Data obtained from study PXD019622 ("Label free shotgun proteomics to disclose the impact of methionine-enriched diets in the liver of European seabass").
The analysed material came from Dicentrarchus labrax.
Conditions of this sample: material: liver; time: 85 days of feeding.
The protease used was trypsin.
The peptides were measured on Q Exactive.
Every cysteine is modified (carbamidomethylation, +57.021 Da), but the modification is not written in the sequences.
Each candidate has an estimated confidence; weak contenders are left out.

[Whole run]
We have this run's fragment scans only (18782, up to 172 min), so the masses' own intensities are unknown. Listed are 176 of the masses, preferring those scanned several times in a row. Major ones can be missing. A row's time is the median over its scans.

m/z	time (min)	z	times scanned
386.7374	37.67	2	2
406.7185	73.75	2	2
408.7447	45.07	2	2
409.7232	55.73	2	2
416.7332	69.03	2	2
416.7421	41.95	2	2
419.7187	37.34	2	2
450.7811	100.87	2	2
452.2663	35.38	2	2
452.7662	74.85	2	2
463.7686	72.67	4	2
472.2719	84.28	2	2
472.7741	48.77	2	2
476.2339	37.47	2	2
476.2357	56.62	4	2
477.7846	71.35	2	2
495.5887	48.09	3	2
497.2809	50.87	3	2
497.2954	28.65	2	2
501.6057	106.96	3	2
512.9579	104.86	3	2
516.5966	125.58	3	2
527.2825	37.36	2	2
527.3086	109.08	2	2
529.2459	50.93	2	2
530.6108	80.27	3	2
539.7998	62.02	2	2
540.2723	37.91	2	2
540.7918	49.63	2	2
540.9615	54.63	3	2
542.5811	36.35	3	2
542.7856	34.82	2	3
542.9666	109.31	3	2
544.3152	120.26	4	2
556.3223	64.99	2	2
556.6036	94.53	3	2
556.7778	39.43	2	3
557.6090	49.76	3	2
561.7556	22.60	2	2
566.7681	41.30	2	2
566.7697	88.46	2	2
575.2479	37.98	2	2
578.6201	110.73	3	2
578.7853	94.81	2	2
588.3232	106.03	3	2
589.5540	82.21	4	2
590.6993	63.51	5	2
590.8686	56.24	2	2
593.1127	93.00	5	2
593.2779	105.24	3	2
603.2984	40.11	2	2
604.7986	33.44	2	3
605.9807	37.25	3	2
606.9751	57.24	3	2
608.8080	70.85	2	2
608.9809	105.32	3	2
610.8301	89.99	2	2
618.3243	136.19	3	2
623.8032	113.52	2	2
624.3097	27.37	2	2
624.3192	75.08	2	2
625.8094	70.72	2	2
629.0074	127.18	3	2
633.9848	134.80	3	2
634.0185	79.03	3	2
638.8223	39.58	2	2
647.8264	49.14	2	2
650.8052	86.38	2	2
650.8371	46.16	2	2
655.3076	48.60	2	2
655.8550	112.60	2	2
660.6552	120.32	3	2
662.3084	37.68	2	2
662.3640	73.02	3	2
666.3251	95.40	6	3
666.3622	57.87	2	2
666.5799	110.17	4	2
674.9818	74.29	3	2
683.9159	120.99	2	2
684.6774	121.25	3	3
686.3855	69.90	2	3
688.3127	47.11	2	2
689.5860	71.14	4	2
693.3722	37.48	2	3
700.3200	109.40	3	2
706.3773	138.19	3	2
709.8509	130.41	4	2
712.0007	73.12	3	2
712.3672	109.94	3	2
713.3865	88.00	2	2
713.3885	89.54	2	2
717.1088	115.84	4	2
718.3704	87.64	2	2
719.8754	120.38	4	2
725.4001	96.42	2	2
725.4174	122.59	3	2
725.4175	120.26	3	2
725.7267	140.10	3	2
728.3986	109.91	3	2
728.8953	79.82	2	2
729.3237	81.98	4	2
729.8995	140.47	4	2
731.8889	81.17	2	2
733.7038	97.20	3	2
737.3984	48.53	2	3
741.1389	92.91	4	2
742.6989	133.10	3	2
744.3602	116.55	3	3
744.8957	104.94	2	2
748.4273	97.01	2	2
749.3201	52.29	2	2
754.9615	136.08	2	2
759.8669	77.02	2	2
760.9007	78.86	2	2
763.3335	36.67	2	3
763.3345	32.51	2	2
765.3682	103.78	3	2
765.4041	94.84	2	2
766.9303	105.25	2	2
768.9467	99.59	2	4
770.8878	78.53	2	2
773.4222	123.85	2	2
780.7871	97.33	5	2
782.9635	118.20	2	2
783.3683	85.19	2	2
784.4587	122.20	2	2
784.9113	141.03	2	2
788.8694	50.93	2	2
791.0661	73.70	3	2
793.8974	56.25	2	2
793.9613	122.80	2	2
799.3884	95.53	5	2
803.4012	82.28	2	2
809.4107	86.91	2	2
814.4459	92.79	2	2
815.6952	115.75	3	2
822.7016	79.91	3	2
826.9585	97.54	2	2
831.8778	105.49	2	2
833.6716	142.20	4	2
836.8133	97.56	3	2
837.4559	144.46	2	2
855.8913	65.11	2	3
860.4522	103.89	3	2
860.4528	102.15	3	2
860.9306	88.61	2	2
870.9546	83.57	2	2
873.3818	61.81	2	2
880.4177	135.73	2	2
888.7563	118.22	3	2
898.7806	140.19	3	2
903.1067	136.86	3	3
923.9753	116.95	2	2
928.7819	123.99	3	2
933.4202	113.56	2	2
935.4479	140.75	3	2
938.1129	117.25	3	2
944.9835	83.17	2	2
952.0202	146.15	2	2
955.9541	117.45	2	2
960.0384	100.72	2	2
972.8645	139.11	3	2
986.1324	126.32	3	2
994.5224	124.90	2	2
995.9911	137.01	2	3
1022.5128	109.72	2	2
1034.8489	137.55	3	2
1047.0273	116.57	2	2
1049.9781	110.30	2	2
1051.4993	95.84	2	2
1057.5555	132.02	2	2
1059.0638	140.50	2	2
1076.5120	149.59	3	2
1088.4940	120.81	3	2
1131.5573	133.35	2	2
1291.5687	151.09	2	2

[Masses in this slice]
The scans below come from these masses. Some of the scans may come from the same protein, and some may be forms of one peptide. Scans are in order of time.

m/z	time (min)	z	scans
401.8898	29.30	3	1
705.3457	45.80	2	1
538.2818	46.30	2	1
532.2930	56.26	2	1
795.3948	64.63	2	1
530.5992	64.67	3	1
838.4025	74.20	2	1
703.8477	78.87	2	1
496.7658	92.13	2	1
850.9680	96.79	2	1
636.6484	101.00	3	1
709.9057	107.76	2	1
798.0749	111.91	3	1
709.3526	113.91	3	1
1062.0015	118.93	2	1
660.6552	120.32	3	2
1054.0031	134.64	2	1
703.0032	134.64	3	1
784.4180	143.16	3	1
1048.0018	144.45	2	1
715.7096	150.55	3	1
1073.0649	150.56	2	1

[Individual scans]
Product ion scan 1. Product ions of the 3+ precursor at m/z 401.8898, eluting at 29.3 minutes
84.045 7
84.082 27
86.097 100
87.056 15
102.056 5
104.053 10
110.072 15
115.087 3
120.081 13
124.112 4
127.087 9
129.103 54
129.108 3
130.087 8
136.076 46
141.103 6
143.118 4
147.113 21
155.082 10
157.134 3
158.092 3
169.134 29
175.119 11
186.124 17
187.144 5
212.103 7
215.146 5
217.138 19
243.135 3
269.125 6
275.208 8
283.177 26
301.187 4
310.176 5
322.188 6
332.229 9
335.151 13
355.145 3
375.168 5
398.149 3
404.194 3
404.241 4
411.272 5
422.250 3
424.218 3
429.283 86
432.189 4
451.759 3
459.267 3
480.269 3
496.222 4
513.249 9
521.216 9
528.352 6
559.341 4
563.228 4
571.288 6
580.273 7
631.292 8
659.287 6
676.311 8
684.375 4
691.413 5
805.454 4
Identified fragments: immonium K-NH3 = 84.082; immonium L/I = 86.097; immonium N = 87.056; immonium M = 104.053; int. GP-CO = 127.087; y1-H2O = 129.103; y1-NH3 = 130.087; immonium Y = 136.076; y1 = 147.113; int. GP = 155.082; int. GK = 186.124; int. PN = 212.103; y4++ = 215.146; a2 = 217.138; int. GPN = 269.125; y2 = 275.208; int. PGK = 283.177; y3 = 332.229; int. PNY = 375.168; y4-H2O = 411.272; y4 = 429.283; int. GPNY = 432.189; y8++ = 451.759; y9++ = 480.269; b5-NH3 = 496.222; b5 = 513.249; y5 = 528.352; int. PNYVP = 571.288; b6-NH3 = 659.287; b6 = 676.311; y6 = 691.413; y7 = 805.454
Candidate: IMGPNYVPGKK
ID confidence: secure, 99%
Protein: Elongation factor 2 (LOC127349691, A0A8C4GKB0)

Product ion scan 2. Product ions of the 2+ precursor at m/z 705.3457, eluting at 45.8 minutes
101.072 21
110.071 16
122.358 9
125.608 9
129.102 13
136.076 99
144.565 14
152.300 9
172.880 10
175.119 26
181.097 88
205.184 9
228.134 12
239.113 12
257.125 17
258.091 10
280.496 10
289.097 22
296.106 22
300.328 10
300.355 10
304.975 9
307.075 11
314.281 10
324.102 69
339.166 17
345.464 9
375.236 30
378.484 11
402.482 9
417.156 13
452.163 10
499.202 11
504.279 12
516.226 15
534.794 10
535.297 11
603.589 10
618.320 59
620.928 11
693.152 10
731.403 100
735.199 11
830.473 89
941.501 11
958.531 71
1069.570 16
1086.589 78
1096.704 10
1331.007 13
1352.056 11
Identified fragments: immonium Q = 101.072; immonium Y = 136.076; y1 = 175.119; int. QV = 228.134; int. QQ = 257.125; int. CQ = 289.097; a2 = 296.106; b2 = 324.102; y3 = 375.236; int. CQQ = 417.156; b3 = 452.163; y4 = 504.279; int. CQQV = 516.226; y9-H2O++ = 534.794; y9-H2O++ M+1 = 535.297; y5 = 618.320; y6 = 731.403; y7 = 830.473; y8-NH3 = 941.501; y8 = 958.531; y9-NH3 = 1069.570; y9 = 1086.589
Candidate: YCQQVLNETVR
ID confidence: secure, 99%
Protein: Cytochrome P450, family 20, subfamily A, polypeptide 1 (LOC127378669, A0A8C4DV92)

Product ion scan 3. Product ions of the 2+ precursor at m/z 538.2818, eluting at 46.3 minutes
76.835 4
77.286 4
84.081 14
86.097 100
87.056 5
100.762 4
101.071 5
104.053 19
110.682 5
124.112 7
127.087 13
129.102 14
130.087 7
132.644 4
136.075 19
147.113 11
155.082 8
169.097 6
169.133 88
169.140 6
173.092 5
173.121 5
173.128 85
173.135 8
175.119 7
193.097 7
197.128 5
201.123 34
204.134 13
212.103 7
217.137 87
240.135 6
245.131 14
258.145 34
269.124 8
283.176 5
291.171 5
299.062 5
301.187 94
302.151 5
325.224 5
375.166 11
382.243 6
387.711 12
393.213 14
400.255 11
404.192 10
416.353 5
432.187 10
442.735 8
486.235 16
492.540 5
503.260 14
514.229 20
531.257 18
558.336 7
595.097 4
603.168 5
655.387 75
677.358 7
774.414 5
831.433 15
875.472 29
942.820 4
Relative to scan 1, this peptide measures about 128.10 Da lighter. Recurring here: that scan's y1. Shifted by that mass, divided by the ion's charge: scan 1's y3 to 204.134 (y2 here), y4 to 301.187 (y3 here), y5 to 400.255 (y4 here), y7 to 677.358 (y6 here), y8++ to 387.711 (y7++ here).
Identified fragments: immonium K-NH3 = 84.081; immonium L/I = 86.097; immonium N = 87.056; immonium M = 104.053; y1-H2O = 129.102; y1-NH3 = 130.087; immonium Y = 136.075; y1 = 147.113; y2 = 204.134; a2 = 217.137; b2 = 245.131; int. GPN = 269.124; y3-H2O = 283.176; y3 = 301.187; b3 = 302.151; int. PNY = 375.166; y4-H2O = 382.243; y7++ = 387.711; y4 = 400.255; int. GPNY = 432.187; y6 = 677.358; y7 = 774.414; y8 = 831.433
Candidate: IMGPNYVPGK
ID confidence: secure, 99%
Protein: Elongation factor 2 (LOC127349691, A0A8C4GKB0)

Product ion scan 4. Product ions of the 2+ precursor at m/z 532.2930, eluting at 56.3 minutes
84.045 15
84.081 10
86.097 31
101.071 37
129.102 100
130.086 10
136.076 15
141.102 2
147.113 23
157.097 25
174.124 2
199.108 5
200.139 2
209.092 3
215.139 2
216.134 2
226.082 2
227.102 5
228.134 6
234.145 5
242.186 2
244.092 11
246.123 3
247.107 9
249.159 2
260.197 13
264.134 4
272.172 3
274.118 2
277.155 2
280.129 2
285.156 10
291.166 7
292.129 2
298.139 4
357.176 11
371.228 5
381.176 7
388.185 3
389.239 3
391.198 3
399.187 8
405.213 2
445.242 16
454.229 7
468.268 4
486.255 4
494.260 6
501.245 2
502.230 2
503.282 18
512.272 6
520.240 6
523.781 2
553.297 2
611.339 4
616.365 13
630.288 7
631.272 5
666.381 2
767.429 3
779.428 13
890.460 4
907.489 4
Identified fragments: immonium E-H2O = 84.045; immonium K-NH3 = 84.081; immonium L/I = 86.097; immonium Q = 101.071; a2 = 129.102; y1-NH3 = 130.086; immonium Y = 136.076; y1 = 147.113; b2 = 157.097; int. VQ-CO = 200.139; int. NE-H2O = 226.082; int. VQ = 228.134; y2-H2O = 242.186; int. NE = 244.092; int. YL-CO = 249.159; y2 = 260.197; int. QY-CO = 264.134; int. YL = 277.155; b3 = 285.156; int. QY = 292.129; int. LNE = 357.176; y3-H2O = 371.228; y3 = 389.239; int. VQY = 391.198; int. QYL = 405.213; y7-H2O++ = 445.242; y4-NH3 = 486.255; y4 = 503.282; int. YLNE = 520.240; precursor-NH3++ = 523.781; y5 = 616.365; y6 = 779.428; y7-NH3 = 890.460; y7 = 907.489
Candidate: GVQYLNEIK
ID confidence: secure, 99%
Protein: Elongation factor 2 (LOC127349691, A0A8C4GKB0)

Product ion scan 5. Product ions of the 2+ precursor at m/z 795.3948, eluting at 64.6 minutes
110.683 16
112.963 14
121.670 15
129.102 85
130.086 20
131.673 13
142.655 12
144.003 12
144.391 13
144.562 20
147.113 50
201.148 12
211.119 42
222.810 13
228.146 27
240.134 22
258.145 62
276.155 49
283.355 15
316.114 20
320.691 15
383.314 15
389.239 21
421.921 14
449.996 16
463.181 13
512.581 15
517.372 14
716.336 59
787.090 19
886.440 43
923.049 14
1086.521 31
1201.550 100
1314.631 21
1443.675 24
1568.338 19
Identified fragments: y1-H2O = 129.102; y1-NH3 = 130.086; y1 = 147.113; b2-NH3 = 211.119; b2 = 228.146; y2-H2O = 258.145; y2 = 276.155; int. AED = 316.114; y3 = 389.239; b6 = 716.336; b8 = 886.440; b10 = 1086.521; b11 = 1201.550; b12 = 1314.631; b13 = 1443.675
Candidate: ARPFEDGLAEDIEK
ID confidence: secure, 99%
Protein: Elongation factor 2 (LOC127349691, A0A8C4GKB0)

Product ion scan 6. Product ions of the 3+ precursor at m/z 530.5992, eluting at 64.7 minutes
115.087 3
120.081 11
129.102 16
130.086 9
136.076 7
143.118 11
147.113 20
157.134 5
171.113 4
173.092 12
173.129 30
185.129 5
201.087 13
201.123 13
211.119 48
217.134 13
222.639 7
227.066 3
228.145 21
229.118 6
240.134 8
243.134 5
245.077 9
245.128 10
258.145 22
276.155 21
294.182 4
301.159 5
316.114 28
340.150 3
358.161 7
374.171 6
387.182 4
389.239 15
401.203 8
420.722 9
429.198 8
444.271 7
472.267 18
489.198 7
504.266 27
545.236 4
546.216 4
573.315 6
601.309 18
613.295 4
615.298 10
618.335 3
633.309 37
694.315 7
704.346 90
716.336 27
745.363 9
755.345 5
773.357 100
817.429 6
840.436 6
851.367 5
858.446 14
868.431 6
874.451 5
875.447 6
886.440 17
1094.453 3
Same neutral mass as scan 5, in a different charge state and at about the same time. Recurring here: that scan's b2, b6, b8, y1, y2 and y3.
Identified fragments: immonium F = 120.081; y1-H2O = 129.102; y1-NH3 = 130.086; int. GL-CO = 143.118; y1 = 147.113; int. LA-CO = 157.134; int. GL = 171.113; int. AE-CO = 173.092; int. LA = 185.129; int. AE = 201.087; int. DI-CO = 201.123; b2-NH3 = 211.119; int. PF-CO = 217.134; int. ED-H2O = 227.066; b2 = 228.145; int. DI = 229.118; int. IE = 243.134; int. ED = 245.077; int. PF = 245.128; y2-H2O = 258.145; y2 = 276.155; b5++ = 301.159; int. AED = 316.114; int. EDI-H2O = 340.150; int. EDI = 358.161; int. PFE = 374.171; b7++ = 387.182; y3 = 389.239; int. LAED = 429.198; a4 = 444.271; b4 = 472.267; int. PFED = 489.198; y4 = 504.266; int. PFEDG = 546.216; a5 = 573.315; b5 = 601.309; y5-H2O = 615.298; y5 = 633.309; y6 = 704.346; b6 = 716.336; a7 = 745.363; b7-H2O = 755.345; b7 = 773.357; y7 = 817.429; a8 = 858.446; b8-H2O = 868.431; y8 = 874.451; y8 M+1 = 875.447; b8 = 886.440
Candidate: ARPFEDGLAEDIEK
ID confidence: secure, 99%
Protein: Elongation factor 2 (LOC127349691, A0A8C4GKB0)

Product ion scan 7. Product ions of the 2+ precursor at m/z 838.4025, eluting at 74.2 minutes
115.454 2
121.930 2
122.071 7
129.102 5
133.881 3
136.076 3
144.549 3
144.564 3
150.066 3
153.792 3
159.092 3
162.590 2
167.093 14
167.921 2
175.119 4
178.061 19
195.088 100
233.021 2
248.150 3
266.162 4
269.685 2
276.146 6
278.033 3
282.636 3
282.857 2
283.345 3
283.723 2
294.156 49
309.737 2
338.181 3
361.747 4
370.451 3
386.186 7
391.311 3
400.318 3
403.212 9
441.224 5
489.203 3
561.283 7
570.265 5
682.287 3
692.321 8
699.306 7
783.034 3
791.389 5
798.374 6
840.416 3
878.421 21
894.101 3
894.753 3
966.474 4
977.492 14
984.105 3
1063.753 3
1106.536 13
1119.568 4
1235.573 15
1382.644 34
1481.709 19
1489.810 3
Identified fragments: a2 = 167.093; y1 = 175.119; b2 = 195.088; a3 = 266.162; b3-H2O = 276.146; b3 = 294.156; y3-NH3 = 386.186; y3 = 403.212; b4 = 441.224; y5 = 561.283; b5 = 570.265; y6 = 692.321; b6 = 699.306; y7 = 791.389; b7 = 798.374; y8 = 878.421; b9-H2O = 966.474; y9 = 977.492; y10 = 1106.536; y11 = 1235.573; y12 = 1382.644; y13 = 1481.709
Candidate: GHVFEEVSVMGTPMR
ID confidence: secure, 99%
Protein: Elongation factor 2 (LOC127349691, A0A8C4GKB0)

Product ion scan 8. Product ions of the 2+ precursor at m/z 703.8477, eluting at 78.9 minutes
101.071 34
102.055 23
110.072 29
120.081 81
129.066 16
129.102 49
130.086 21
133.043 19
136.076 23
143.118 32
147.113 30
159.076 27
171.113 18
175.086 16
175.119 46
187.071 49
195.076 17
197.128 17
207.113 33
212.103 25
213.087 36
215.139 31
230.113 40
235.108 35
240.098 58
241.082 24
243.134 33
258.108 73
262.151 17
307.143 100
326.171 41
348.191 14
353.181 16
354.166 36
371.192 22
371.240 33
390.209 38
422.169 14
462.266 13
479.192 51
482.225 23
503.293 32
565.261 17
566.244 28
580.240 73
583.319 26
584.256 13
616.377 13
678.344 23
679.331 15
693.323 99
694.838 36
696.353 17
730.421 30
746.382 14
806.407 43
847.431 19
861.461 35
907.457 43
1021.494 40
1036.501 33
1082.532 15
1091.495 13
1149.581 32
Identified fragments: a1 = 101.071; immonium E = 102.055; y1-H2O = 129.102; y1-NH3 = 130.086; immonium C(cam) = 133.043; y1 = 147.113; int. TG = 159.076; int. TI-H2O = 197.128; int. TI = 215.139; a2 = 230.113; b2-H2O = 240.098; b2-NH3 = 241.082; int. EL = 243.134; b2 = 258.108; y2 = 307.143; b3-H2O = 353.181; b3-NH3 = 354.166; b3 = 371.192; y3 = 422.169; y4 = 479.192; b4-H2O = 482.225; y5 = 580.240; b5-NH3 = 584.256; y6 = 693.323; precursor-H2O++ = 694.838; b6-H2O = 696.353; y7 = 806.407; y8 = 907.457; y9 = 1036.501; b10-H2O = 1082.532; y10 = 1149.581
Candidate: QELETILTGDCK
ID confidence: secure, 99%
Protein: Collagen type VI alpha 6 chain (LOC127362922, A0A8P4GET1)

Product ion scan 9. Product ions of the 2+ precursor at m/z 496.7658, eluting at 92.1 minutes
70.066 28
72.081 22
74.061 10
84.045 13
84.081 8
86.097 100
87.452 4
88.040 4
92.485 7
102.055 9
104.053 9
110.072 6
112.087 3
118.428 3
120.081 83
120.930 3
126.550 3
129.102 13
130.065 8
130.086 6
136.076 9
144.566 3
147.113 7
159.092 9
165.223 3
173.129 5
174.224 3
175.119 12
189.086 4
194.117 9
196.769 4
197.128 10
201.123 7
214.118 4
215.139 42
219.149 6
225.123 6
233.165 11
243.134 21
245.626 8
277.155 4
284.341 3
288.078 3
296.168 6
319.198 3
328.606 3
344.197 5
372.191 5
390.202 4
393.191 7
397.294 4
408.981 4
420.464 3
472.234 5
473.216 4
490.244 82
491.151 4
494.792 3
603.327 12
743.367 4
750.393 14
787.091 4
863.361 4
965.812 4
Identified fragments: no ion series assigned
Candidate: unknown

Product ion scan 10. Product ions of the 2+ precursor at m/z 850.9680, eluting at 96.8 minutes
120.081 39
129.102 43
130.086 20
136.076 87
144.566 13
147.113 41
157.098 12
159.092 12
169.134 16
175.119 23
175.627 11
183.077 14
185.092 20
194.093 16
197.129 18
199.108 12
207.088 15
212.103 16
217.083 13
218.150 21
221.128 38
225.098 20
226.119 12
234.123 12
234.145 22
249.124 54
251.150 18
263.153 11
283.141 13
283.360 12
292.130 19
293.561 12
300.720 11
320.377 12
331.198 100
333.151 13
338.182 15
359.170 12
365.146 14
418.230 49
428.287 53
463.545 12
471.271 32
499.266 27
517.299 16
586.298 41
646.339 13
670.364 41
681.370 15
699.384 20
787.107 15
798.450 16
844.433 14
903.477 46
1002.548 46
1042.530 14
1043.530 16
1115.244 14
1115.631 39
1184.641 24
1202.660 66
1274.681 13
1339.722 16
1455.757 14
Identified fragments: immonium F = 120.081; y1-H2O = 129.102; y1-NH3 = 130.086; y1 = 147.113; int. SP-CO = 157.098; int. SP = 185.092; int. HS-H2O = 207.088; a2 = 221.128; int. HS = 225.098; y2 = 234.145; b2 = 249.124; int. LH = 251.150; y3 = 331.198; int. LHS = 338.182; y4 = 418.230; a4 = 471.271; b4 = 499.266; y5 = 517.299; b5 = 586.298; y6 = 646.339; y13++ = 670.364; b6-H2O = 681.370; b6 = 699.384; b7 = 798.450; y9 = 903.477; y10 = 1002.548; y11 = 1115.631; b11 = 1184.641; y12 = 1202.660; y13 = 1339.722
Candidate: TFLHSIVSGLEVSPSK
ID confidence: secure, 99%
Protein: Collagen type VI alpha 6 chain (LOC127362922, A0A8P4GET1)

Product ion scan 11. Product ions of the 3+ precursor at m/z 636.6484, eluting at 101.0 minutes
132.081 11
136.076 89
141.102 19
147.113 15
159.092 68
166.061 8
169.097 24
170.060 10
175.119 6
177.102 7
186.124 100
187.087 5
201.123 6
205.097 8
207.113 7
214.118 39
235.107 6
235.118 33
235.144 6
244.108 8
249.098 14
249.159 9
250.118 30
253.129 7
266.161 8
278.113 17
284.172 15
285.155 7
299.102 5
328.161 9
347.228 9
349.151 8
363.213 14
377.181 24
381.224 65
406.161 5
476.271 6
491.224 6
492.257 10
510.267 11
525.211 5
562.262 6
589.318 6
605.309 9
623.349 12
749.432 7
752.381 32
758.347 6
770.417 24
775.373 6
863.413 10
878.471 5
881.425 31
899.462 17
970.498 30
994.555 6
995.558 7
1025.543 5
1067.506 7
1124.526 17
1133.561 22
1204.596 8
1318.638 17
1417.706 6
Identified fragments: immonium Y = 136.076; y1 = 147.113; a2 = 186.124; int. AY-CO = 207.113; b2 = 214.118; int. AY = 235.107; int. PH = 235.118; int. NY-CO = 250.118; y2-H2O = 266.161; int. NY = 278.113; y2 = 284.172; int. VNA = 285.155; b3 = 328.161; int. NAY = 349.151; y3-H2O = 363.213; int. VNY = 377.181; y3 = 381.224; b4 = 491.224; y4-H2O = 492.257; y4 = 510.267; y5 = 623.349; b7-NH3 = 758.347; y6 = 770.417; b7 = 775.373; y7 = 899.462; y8 = 970.498; y9 = 1133.561; y10 = 1204.596; y11 = 1318.638; y12 = 1417.706
Candidate: NVNYVNAYAEFIEPHK
ID confidence: secure, 99%
Protein: thioredoxin-disulfide reductase (NADPH) (A0A8C4EY79)
Likely also present: FGWEFEETVK/2 at m/z 636.30, with b2 = 205.097; y3 = 347.228; y4 = 476.271; y5 = 605.309; y6 = 752.381; y7 = 881.425; y8 = 1067.506; y9 = 1124.526

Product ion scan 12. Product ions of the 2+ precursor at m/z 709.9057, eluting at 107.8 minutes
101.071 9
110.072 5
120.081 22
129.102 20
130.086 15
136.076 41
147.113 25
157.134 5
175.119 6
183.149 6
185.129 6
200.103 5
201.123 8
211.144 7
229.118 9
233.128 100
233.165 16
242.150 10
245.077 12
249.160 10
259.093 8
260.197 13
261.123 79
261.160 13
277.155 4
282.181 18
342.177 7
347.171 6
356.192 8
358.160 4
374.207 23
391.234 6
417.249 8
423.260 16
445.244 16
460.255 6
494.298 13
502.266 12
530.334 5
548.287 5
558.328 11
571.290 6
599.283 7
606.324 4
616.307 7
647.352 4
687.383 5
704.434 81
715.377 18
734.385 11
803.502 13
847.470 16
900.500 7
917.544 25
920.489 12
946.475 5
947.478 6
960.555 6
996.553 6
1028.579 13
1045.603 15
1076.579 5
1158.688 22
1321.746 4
Identified fragments: immonium Q = 101.071; y1-H2O = 129.102; y1-NH3 = 130.086; immonium Y = 136.076; y1 = 147.113; int. LA-CO = 157.134; int. PL-CO = 183.149; int. LA = 185.129; int. PL = 211.144; a2 = 233.128; int. LQ = 242.150; int. YL-CO = 249.160; y2 = 260.197; b2 = 261.123; int. YL = 277.155; int. PLA = 282.181; int. QNV = 342.177; int. LQN = 356.192; b3 = 374.207; y3 = 423.260; int. PLAY = 445.244; y4 = 494.298; b4 = 502.266; int. PLAYL = 558.328; b5-NH3 = 599.283; b5 = 616.307; a6 = 687.383; y6 = 704.434; b6 = 715.377; y7 = 803.502; y8 = 917.544; b9 = 996.553; y9-NH3 = 1028.579; y9 = 1045.603; y10 = 1158.688; y11 = 1321.746
Candidate: PYLQNVPLAYLK
ID confidence: secure, 99%
Protein: NADH dehydrogenase [ubiquinone] 1 alpha subcomplex subunit 10, mitochondrial (ndufa10, A0A8P4GQC3)

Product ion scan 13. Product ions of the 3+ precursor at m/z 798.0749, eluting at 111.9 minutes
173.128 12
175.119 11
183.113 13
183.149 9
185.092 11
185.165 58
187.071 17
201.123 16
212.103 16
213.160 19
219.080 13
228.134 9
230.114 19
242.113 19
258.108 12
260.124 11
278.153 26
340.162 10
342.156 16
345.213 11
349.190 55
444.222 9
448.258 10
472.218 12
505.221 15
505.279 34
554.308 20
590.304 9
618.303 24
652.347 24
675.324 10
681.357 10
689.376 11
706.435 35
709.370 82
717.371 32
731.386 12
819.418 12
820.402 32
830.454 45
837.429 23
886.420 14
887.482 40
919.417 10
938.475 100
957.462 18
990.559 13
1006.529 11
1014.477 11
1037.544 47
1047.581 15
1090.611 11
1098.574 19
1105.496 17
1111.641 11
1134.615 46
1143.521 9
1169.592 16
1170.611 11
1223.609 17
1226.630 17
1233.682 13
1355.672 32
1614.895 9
Identified fragments: int. VT-CO = 173.128; int. VT-H2O = 183.113; a2 = 185.165; int. GE = 187.071; int. VT = 201.123; int. PN = 212.103; b2 = 213.160; int. GVA = 228.134; int. TQ = 230.114; int. AGE = 258.108; y2 = 278.153; int. GPNA = 340.162; int. GFH = 342.156; y3 = 349.190; y4 = 448.258; int. GFHY = 505.221; y5 = 505.279; b5 = 554.308; y6 = 652.347; a6 = 689.376; y7 = 709.370; b6 = 717.371; y8-NH3 = 820.402; b7 = 830.454; y8 = 837.429; b8 = 887.482; y9 = 938.475; y10 = 1037.544; b10 = 1098.574; y12 = 1223.609; b12 = 1226.630; b13 = 1355.672
Candidate: VIGFHYLGPNAGEVTQGFGVAMK
ID confidence: secure, 99%
Protein: thioredoxin-disulfide reductase (NADPH) (A0A8C4EY79)

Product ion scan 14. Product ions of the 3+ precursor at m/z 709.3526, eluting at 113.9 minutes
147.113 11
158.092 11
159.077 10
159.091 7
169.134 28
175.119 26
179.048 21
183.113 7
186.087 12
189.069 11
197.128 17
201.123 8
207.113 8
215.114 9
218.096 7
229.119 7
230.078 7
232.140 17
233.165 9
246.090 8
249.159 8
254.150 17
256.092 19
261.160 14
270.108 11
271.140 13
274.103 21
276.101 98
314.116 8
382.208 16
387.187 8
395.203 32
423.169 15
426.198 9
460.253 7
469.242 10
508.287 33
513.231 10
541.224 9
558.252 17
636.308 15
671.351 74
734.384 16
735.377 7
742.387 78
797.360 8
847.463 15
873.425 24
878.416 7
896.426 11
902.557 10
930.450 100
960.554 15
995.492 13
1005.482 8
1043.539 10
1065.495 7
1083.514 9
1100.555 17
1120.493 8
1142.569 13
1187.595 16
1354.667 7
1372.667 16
Identified fragments: y1-NH3 = 158.092; b2 = 159.077; int. PV-CO = 169.134; y1 = 175.119; int. GQ = 186.087; int. GM = 189.069; int. PV = 197.128; int. DL-CO = 201.123; y2-NH3 = 215.114; int. DL = 229.119; y2 = 232.140; int. PVG = 254.150; b3-H2O = 256.092; b3 = 274.103; int. LGNP = 382.208; b4 = 387.187; y3 = 395.203; int. GMAY = 423.169; b5-H2O = 426.198; int. PVGQS = 469.242; y4 = 508.287; b6-NH3 = 541.224; b6 = 558.252; y5 = 671.351; y6 = 742.387; y7 = 873.425; y8 = 930.450; y9 = 1043.539; b12-H2O = 1065.495; b12 = 1083.514; y10 = 1100.555; y11 = 1187.595; y13-H2O = 1354.667; y13 = 1372.667
Candidate: ASDLGNPVGQSGLGMAYLYGR
ID confidence: secure, 99%
Protein: Protein sel-1 homolog 1 (sel1l, A0A8P4G4M3)

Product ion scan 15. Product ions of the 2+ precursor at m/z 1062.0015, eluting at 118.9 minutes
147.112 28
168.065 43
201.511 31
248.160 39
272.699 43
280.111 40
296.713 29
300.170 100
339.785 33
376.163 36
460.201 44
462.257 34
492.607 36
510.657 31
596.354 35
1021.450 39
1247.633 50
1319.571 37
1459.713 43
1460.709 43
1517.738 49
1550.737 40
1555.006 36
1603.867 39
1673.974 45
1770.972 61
Identified fragments: y1 = 147.112; y2 = 248.160; b2 = 300.170; b3 = 460.201; y4 = 462.257; y12 = 1247.633; y14 = 1459.713; y14 M+1 = 1460.709
Candidate: IWCFGPDGTGPNM[+15.9949]LVDVTK
ID confidence: probable, 90%
Protein: Elongation factor 2 (LOC127349691, A0A8C4GKB0)

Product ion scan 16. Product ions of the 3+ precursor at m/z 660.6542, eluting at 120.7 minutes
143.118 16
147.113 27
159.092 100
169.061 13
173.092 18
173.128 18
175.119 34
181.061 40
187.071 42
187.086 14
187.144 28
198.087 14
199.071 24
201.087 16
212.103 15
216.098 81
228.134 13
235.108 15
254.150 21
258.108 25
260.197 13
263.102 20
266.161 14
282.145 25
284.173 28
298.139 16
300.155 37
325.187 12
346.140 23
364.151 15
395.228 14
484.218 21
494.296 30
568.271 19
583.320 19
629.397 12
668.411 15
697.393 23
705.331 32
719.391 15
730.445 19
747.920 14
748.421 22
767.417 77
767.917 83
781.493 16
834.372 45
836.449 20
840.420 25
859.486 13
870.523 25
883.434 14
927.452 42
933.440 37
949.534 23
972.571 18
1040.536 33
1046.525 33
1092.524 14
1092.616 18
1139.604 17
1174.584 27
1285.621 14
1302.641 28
Identified fragments: y1 = 175.119; b2-H2O = 198.087; b2-NH3 = 199.071; b2 = 216.098; b3-NH3 = 346.140; int. FDT = 364.151; y4 = 568.271; y5 = 705.331; y6 = 834.372; y7 = 933.440; y8 = 1046.525; y9 = 1174.584; y10-NH3 = 1285.621; y10 = 1302.641
Candidate: SQFDTVQQLVEHYTER
ID confidence: secure, 99%
Protein: Tyrosine-protein kinase (yrk, A0A8P4FXL2)

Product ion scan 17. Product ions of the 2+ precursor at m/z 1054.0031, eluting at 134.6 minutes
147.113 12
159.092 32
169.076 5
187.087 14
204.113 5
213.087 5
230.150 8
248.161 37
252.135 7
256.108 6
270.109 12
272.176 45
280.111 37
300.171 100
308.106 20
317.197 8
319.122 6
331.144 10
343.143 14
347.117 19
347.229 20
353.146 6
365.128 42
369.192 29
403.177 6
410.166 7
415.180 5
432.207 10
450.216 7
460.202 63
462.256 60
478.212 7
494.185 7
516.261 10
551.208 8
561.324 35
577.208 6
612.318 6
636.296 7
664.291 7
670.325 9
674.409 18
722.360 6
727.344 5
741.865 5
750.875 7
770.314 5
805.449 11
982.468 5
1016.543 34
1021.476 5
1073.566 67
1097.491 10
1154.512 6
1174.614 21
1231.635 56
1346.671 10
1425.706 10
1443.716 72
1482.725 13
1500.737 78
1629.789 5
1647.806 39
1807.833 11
Relative to scan 15, the neutral mass is about 16.00 Da lighter. The peaks in common include that scan's b2, b3, y1, y2 and y4. Moved by the same mass: scan 15's y12 to 1231.635, y14 to 1443.716.
Identified fragments: y1 = 147.113; immonium W = 159.092; int. PD = 213.087; y2-H2O = 230.150; y2 = 248.161; int. GPD = 270.109; a2 = 272.176; int. CF-CO = 280.111; b2 = 300.171; int. CF = 308.106; int. WC-CO = 319.122; int. PNM = 343.143; int. WC = 347.117; y3 = 347.229; int. CFG = 365.128; a3 = 432.207; b3 = 460.202; y4 = 462.256; int. WCF = 494.185; int. WCFG = 551.208; y5 = 561.324; a5 = 636.296; b5 = 664.291; int. PNMLVD = 670.325; y6 = 674.409; y14++ = 722.360; y15-H2O++ = 741.865; y15++ = 750.875; y7 = 805.449; y9 = 1016.543; y10 = 1073.566; y11 = 1174.614; y12 = 1231.635; y13 = 1346.671; y14-H2O = 1425.706; y14 = 1443.716; y15-H2O = 1482.725; y15 = 1500.737; y16-H2O = 1629.789; y16 = 1647.806; y17 = 1807.833
Candidate: IWCFGPDGTGPNMLVDVTK
ID confidence: secure, 99%
Protein: Elongation factor 2 (LOC127349691, A0A8C4GKB0)

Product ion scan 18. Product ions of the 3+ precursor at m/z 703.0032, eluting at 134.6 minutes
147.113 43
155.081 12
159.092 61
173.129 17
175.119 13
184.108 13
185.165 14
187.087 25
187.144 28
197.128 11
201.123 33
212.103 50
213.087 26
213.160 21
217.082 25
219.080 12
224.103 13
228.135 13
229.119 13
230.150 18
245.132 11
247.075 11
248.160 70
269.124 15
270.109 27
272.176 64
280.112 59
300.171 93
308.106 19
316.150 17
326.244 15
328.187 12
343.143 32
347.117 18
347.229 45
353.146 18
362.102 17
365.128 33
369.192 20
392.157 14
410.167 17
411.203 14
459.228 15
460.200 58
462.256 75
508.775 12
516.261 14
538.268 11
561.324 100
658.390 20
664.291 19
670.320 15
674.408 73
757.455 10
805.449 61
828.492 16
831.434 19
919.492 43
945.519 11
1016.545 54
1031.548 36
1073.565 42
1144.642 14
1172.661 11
The same neutral mass as scan 17, in a different charge state and at about the same time. Shared peaks include that scan's y2, y3, y4, y5, y6, y7, y9 and y10.
Identified fragments: y1 = 147.113; int. GP = 155.081; immonium W = 159.092; int. VT-CO = 173.129; int. PN-CO = 184.108; int. LV-CO = 185.165; int. VT = 201.123; int. PN = 212.103; int. PD = 213.087; int. LV = 213.160; y2-H2O = 230.150; int. ML = 245.132; y2 = 248.160; int. GPN = 269.124; int. GPD = 270.109; a2 = 272.176; int. CF-CO = 280.112; b2 = 300.171; int. CF = 308.106; int. DVT = 316.150; int. LVD = 328.187; int. PNM = 343.143; int. WC = 347.117; y3 = 347.229; int. CFG = 365.128; int. MLVD = 459.228; b3 = 460.200; y4 = 462.256; y9++ = 508.775; y5 = 561.324; b5 = 664.291; int. PNMLVD = 670.320; y6 = 674.408; y7 = 805.449; y8 = 919.492; y9 = 1016.545; y10 = 1073.565
Candidate: IWCFGPDGTGPNMLVDVTK
ID confidence: secure, 99%
Protein: Elongation factor 2 (LOC127349691, A0A8C4GKB0)

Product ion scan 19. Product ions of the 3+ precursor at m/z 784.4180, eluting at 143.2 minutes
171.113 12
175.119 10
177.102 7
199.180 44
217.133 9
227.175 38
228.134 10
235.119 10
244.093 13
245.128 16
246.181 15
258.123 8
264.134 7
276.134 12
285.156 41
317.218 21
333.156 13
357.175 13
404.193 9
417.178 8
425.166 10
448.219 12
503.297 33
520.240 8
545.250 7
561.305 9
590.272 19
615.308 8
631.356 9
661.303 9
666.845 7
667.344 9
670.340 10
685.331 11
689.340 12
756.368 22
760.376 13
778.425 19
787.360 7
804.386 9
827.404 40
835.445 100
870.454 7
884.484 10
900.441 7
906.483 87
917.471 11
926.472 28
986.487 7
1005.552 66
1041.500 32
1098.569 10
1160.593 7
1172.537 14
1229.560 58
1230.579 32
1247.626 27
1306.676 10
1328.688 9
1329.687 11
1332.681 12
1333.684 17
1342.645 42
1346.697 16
Identified fragments: int. VA = 171.113; int. VQ = 228.134; int. NE = 244.093; y2 = 246.181; int. WA = 258.123; int. FQ = 276.134; b3 = 285.156; y3 = 317.218; int. GFQ = 333.156; int. LNE = 357.175; int. AGFQ = 404.193; b4 = 448.219; y4 = 503.297; int. YLNE = 520.240; b5 = 561.305; b11-H2O++ = 615.308; y5 = 631.356; y6 = 778.425; b7-NH3 = 787.360; b7 = 804.386; y7 = 835.445; b8-NH3 = 900.441; y8 = 906.483; b8 = 917.471; y9 = 1005.552; b10 = 1160.593; b11 = 1247.626; y12 = 1306.676; b12-H2O = 1328.688; b12-H2O M+1 = 1329.687; b12 = 1346.697
Candidate: GVQYLNEIKDSVVAGFQWAVK
ID confidence: secure, 99%
Protein: Elongation factor 2 (LOC127349691, A0A8C4GKB0)
Likely also present: IIIGMDVAASEFFR/2 at m/z 784.91, with y1 = 175.119; b2 = 227.175; y5 = 685.331; y6 = 756.368; y7 = 827.404; y8 = 926.472; y9 = 1041.500; y10 = 1172.537; y11 = 1229.560; y12 = 1342.645

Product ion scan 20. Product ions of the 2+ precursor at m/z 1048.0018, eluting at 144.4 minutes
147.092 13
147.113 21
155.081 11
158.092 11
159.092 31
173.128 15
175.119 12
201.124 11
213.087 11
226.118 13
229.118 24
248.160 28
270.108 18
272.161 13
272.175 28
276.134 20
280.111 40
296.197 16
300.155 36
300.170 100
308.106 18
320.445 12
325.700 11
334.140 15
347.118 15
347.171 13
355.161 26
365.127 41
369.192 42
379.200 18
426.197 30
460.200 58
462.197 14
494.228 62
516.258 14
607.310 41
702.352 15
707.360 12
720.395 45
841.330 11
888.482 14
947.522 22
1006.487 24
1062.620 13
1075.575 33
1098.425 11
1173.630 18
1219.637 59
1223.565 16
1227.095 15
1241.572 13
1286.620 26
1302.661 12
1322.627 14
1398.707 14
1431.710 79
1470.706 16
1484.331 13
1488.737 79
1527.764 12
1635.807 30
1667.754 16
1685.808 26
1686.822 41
Identified fragments: y1 = 147.113; int. GP = 155.081; immonium W = 159.092; int. ID-CO = 201.124; int. PD = 213.087; int. ID = 229.118; y2 = 248.160; int. GPD = 270.108; a2 = 272.175; int. CF-CO = 280.111; b2 = 300.170; int. CF = 308.106; int. WC = 347.118; int. CFG = 365.127; y3 = 379.200; b3 = 460.200; y4 = 494.228; y5 = 607.310; y14-H2O++ = 707.360; y6 = 720.395; y8 = 947.522; y10 = 1075.575; y12 = 1219.637; y14 = 1431.710; y15 = 1488.737; y16 = 1635.807
Candidate: IWCFGPDGSGANLLIDMTK
ID confidence: secure, 99%
Protein: a variant or close relative of Elongation factor 2 (LOC127349691, A0A8C4GKB0)

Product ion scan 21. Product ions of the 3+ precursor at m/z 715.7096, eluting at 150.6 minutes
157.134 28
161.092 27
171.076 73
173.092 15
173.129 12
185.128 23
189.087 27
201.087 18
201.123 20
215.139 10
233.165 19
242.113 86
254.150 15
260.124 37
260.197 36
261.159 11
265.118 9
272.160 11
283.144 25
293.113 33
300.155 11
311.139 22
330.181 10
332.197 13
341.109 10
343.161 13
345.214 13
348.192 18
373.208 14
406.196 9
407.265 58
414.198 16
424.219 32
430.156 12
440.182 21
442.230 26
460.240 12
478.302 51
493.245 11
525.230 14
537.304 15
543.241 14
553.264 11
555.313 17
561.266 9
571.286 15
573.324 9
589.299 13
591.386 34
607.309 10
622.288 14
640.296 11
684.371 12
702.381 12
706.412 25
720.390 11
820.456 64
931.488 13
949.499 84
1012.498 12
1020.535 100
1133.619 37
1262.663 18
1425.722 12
Identified fragments: int. AI-CO = 157.134; a2 = 161.092; b2-H2O = 171.076; int. TA = 173.092; int. IS-CO = 173.129; int. AI = 185.128; b2 = 189.087; int. AE = 201.087; int. IS = 201.123; int. LF-CO = 233.165; b3-H2O = 242.113; int. AIS-H2O = 254.150; b3 = 260.124; y2 = 260.197; int. LF = 261.159; int. YE-CO = 265.118; int. AIS = 272.160; int. FY-CO = 283.144; int. YE = 293.113; int. DLA = 300.155; int. FY = 311.139; int. SLF-H2O = 330.181; int. LAF = 332.197; int. NDL = 343.161; a4 = 345.214; int. SLF = 348.192; b4 = 373.208; int. YEL = 406.196; y3 = 407.265; int. NDLA = 414.198; int. LFY = 424.219; int. AEND = 430.156; int. FYE = 440.182; b5-H2O = 442.230; b5 = 460.240; y4 = 478.302; int. LFYE = 553.264; b6-H2O = 555.313; b6 = 573.324; y5 = 591.386; b7-H2O = 702.381; y6 = 706.412; b7 = 720.390; y7 = 820.456; y8-H2O = 931.488; y8 = 949.499; b9 = 1012.498; y9 = 1020.535; y10 = 1133.619; y11 = 1262.663; y12 = 1425.722
Candidate: STAISLFYELAENDLAFIK
ID confidence: secure, 99%
Protein: Elongation factor 2 (LOC127349691, A0A8C4GKB0)

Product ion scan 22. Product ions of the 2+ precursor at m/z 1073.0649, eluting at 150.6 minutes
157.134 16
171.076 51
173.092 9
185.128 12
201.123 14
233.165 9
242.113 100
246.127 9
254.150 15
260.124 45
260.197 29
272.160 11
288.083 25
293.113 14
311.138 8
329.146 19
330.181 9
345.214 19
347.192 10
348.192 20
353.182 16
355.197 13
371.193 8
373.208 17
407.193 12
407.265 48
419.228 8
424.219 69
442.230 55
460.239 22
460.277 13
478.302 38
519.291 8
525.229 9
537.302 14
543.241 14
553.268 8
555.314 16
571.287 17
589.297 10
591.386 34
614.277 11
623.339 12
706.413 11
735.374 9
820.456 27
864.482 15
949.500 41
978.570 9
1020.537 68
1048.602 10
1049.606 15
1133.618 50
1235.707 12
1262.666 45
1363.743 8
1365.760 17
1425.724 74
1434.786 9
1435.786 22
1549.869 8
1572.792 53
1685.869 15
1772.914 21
Same neutral mass as scan 21, at another charge and at about the same time. Recurring here: scan 21's y5, y6, y7, y8, y9, y10, y11 and y12.
Identified fragments: int. AI-CO = 157.134; b2-H2O = 171.076; int. TA = 173.092; int. AI = 185.128; int. IS = 201.123; b3-H2O = 242.113; int. AIS-H2O = 254.150; b3 = 260.124; y2 = 260.197; int. AIS = 272.160; int. YE = 293.113; int. FY = 311.138; int. SLF-H2O = 330.181; a4 = 345.214; int. SLF = 348.192; b4-H2O = 355.197; b4 = 373.208; y3 = 407.265; b5-H2O = 442.230; b5 = 460.239; y4 = 478.302; int. LFYE = 553.268; b6-H2O = 555.314; y5 = 591.386; y6 = 706.413; y7 = 820.456; y8 = 949.500; y9 = 1020.537; y10 = 1133.618; y11 = 1262.666; y12 = 1425.724; y13 = 1572.792; y14 = 1685.869; y15 = 1772.914
Candidate: STAISLFYELAENDLAFIK
ID confidence: secure, 99%
Protein: Elongation factor 2 (LOC127349691, A0A8C4GKB0)

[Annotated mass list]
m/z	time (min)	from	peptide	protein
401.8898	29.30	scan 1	IMGPNYVPGKK	Elongation factor 2 (A0A8C4GKB0)
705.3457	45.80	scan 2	YCQQVLNETVR	Cytochrome P450, family 20, subfamily A, polypeptide 1 (A0A8C4DV92)
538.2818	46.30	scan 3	IMGPNYVPGK	Elongation factor 2 (A0A8C4GKB0)
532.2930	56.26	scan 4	GVQYLNEIK	Elongation factor 2 (A0A8C4GKB0)
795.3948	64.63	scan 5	ARPFEDGLAEDIEK	Elongation factor 2 (A0A8C4GKB0)
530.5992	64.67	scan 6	ARPFEDGLAEDIEK	Elongation factor 2 (A0A8C4GKB0)
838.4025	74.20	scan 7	GHVFEEVSVMGTPMR	Elongation factor 2 (A0A8C4GKB0)
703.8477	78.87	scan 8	QELETILTGDCK	Collagen type VI alpha 6 chain (A0A8P4GET1)
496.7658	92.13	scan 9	unlabelled	-
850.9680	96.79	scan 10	TFLHSIVSGLEVSPSK	Collagen type VI alpha 6 chain (A0A8P4GET1)
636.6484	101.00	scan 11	NVNYVNAYAEFIEPHK	thioredoxin-disulfide reductase (NADPH) (A0A8C4EY79)
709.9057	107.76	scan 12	PYLQNVPLAYLK	ndufa10
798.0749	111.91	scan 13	VIGFHYLGPNAGEVTQGFGVAMK	thioredoxin-disulfide reductase (NADPH) (A0A8C4EY79)
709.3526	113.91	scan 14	ASDLGNPVGQSGLGMAYLYGR	sel1l
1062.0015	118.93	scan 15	IWCFGPDGTGPNM[+15.9949]LVDVTK	Elongation factor 2 (A0A8C4GKB0)
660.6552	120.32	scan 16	SQFDTVQQLVEHYTER	yrk
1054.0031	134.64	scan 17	IWCFGPDGTGPNMLVDVTK	Elongation factor 2 (A0A8C4GKB0)
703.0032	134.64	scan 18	IWCFGPDGTGPNMLVDVTK	Elongation factor 2 (A0A8C4GKB0)
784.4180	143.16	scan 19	GVQYLNEIKDSVVAGFQWAVK	Elongation factor 2 (A0A8C4GKB0)
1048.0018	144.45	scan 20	IWCFGPDGSGANLLIDMTK	a variant or close relative of Elongation factor 2 (A0A8C4GKB0)
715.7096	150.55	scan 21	STAISLFYELAENDLAFIK	Elongation factor 2 (A0A8C4GKB0)
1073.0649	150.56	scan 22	STAISLFYELAENDLAFIK	Elongation factor 2 (A0A8C4GKB0)

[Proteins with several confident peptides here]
- Scans 1, 3, 4, 5, 6, 7, 15, 17, 18, 19, 20, 21 and 22: 9 peptides of Elongation factor 2 (LOC127349691, A0A8C4GKB0) or of its close relatives.
- Scans 8 and 10: 2 peptides of Collagen type VI alpha 6 chain (LOC127362922, A0A8P4GET1). These scans cover residues 607-618 and 645-660 of its 2779 residues.
- Scans 11 and 13: 2 peptides of thioredoxin-disulfide reductase (NADPH) (A0A8C4EY79). These scans cover residues 227-242 and 538-560 of its 602 residues.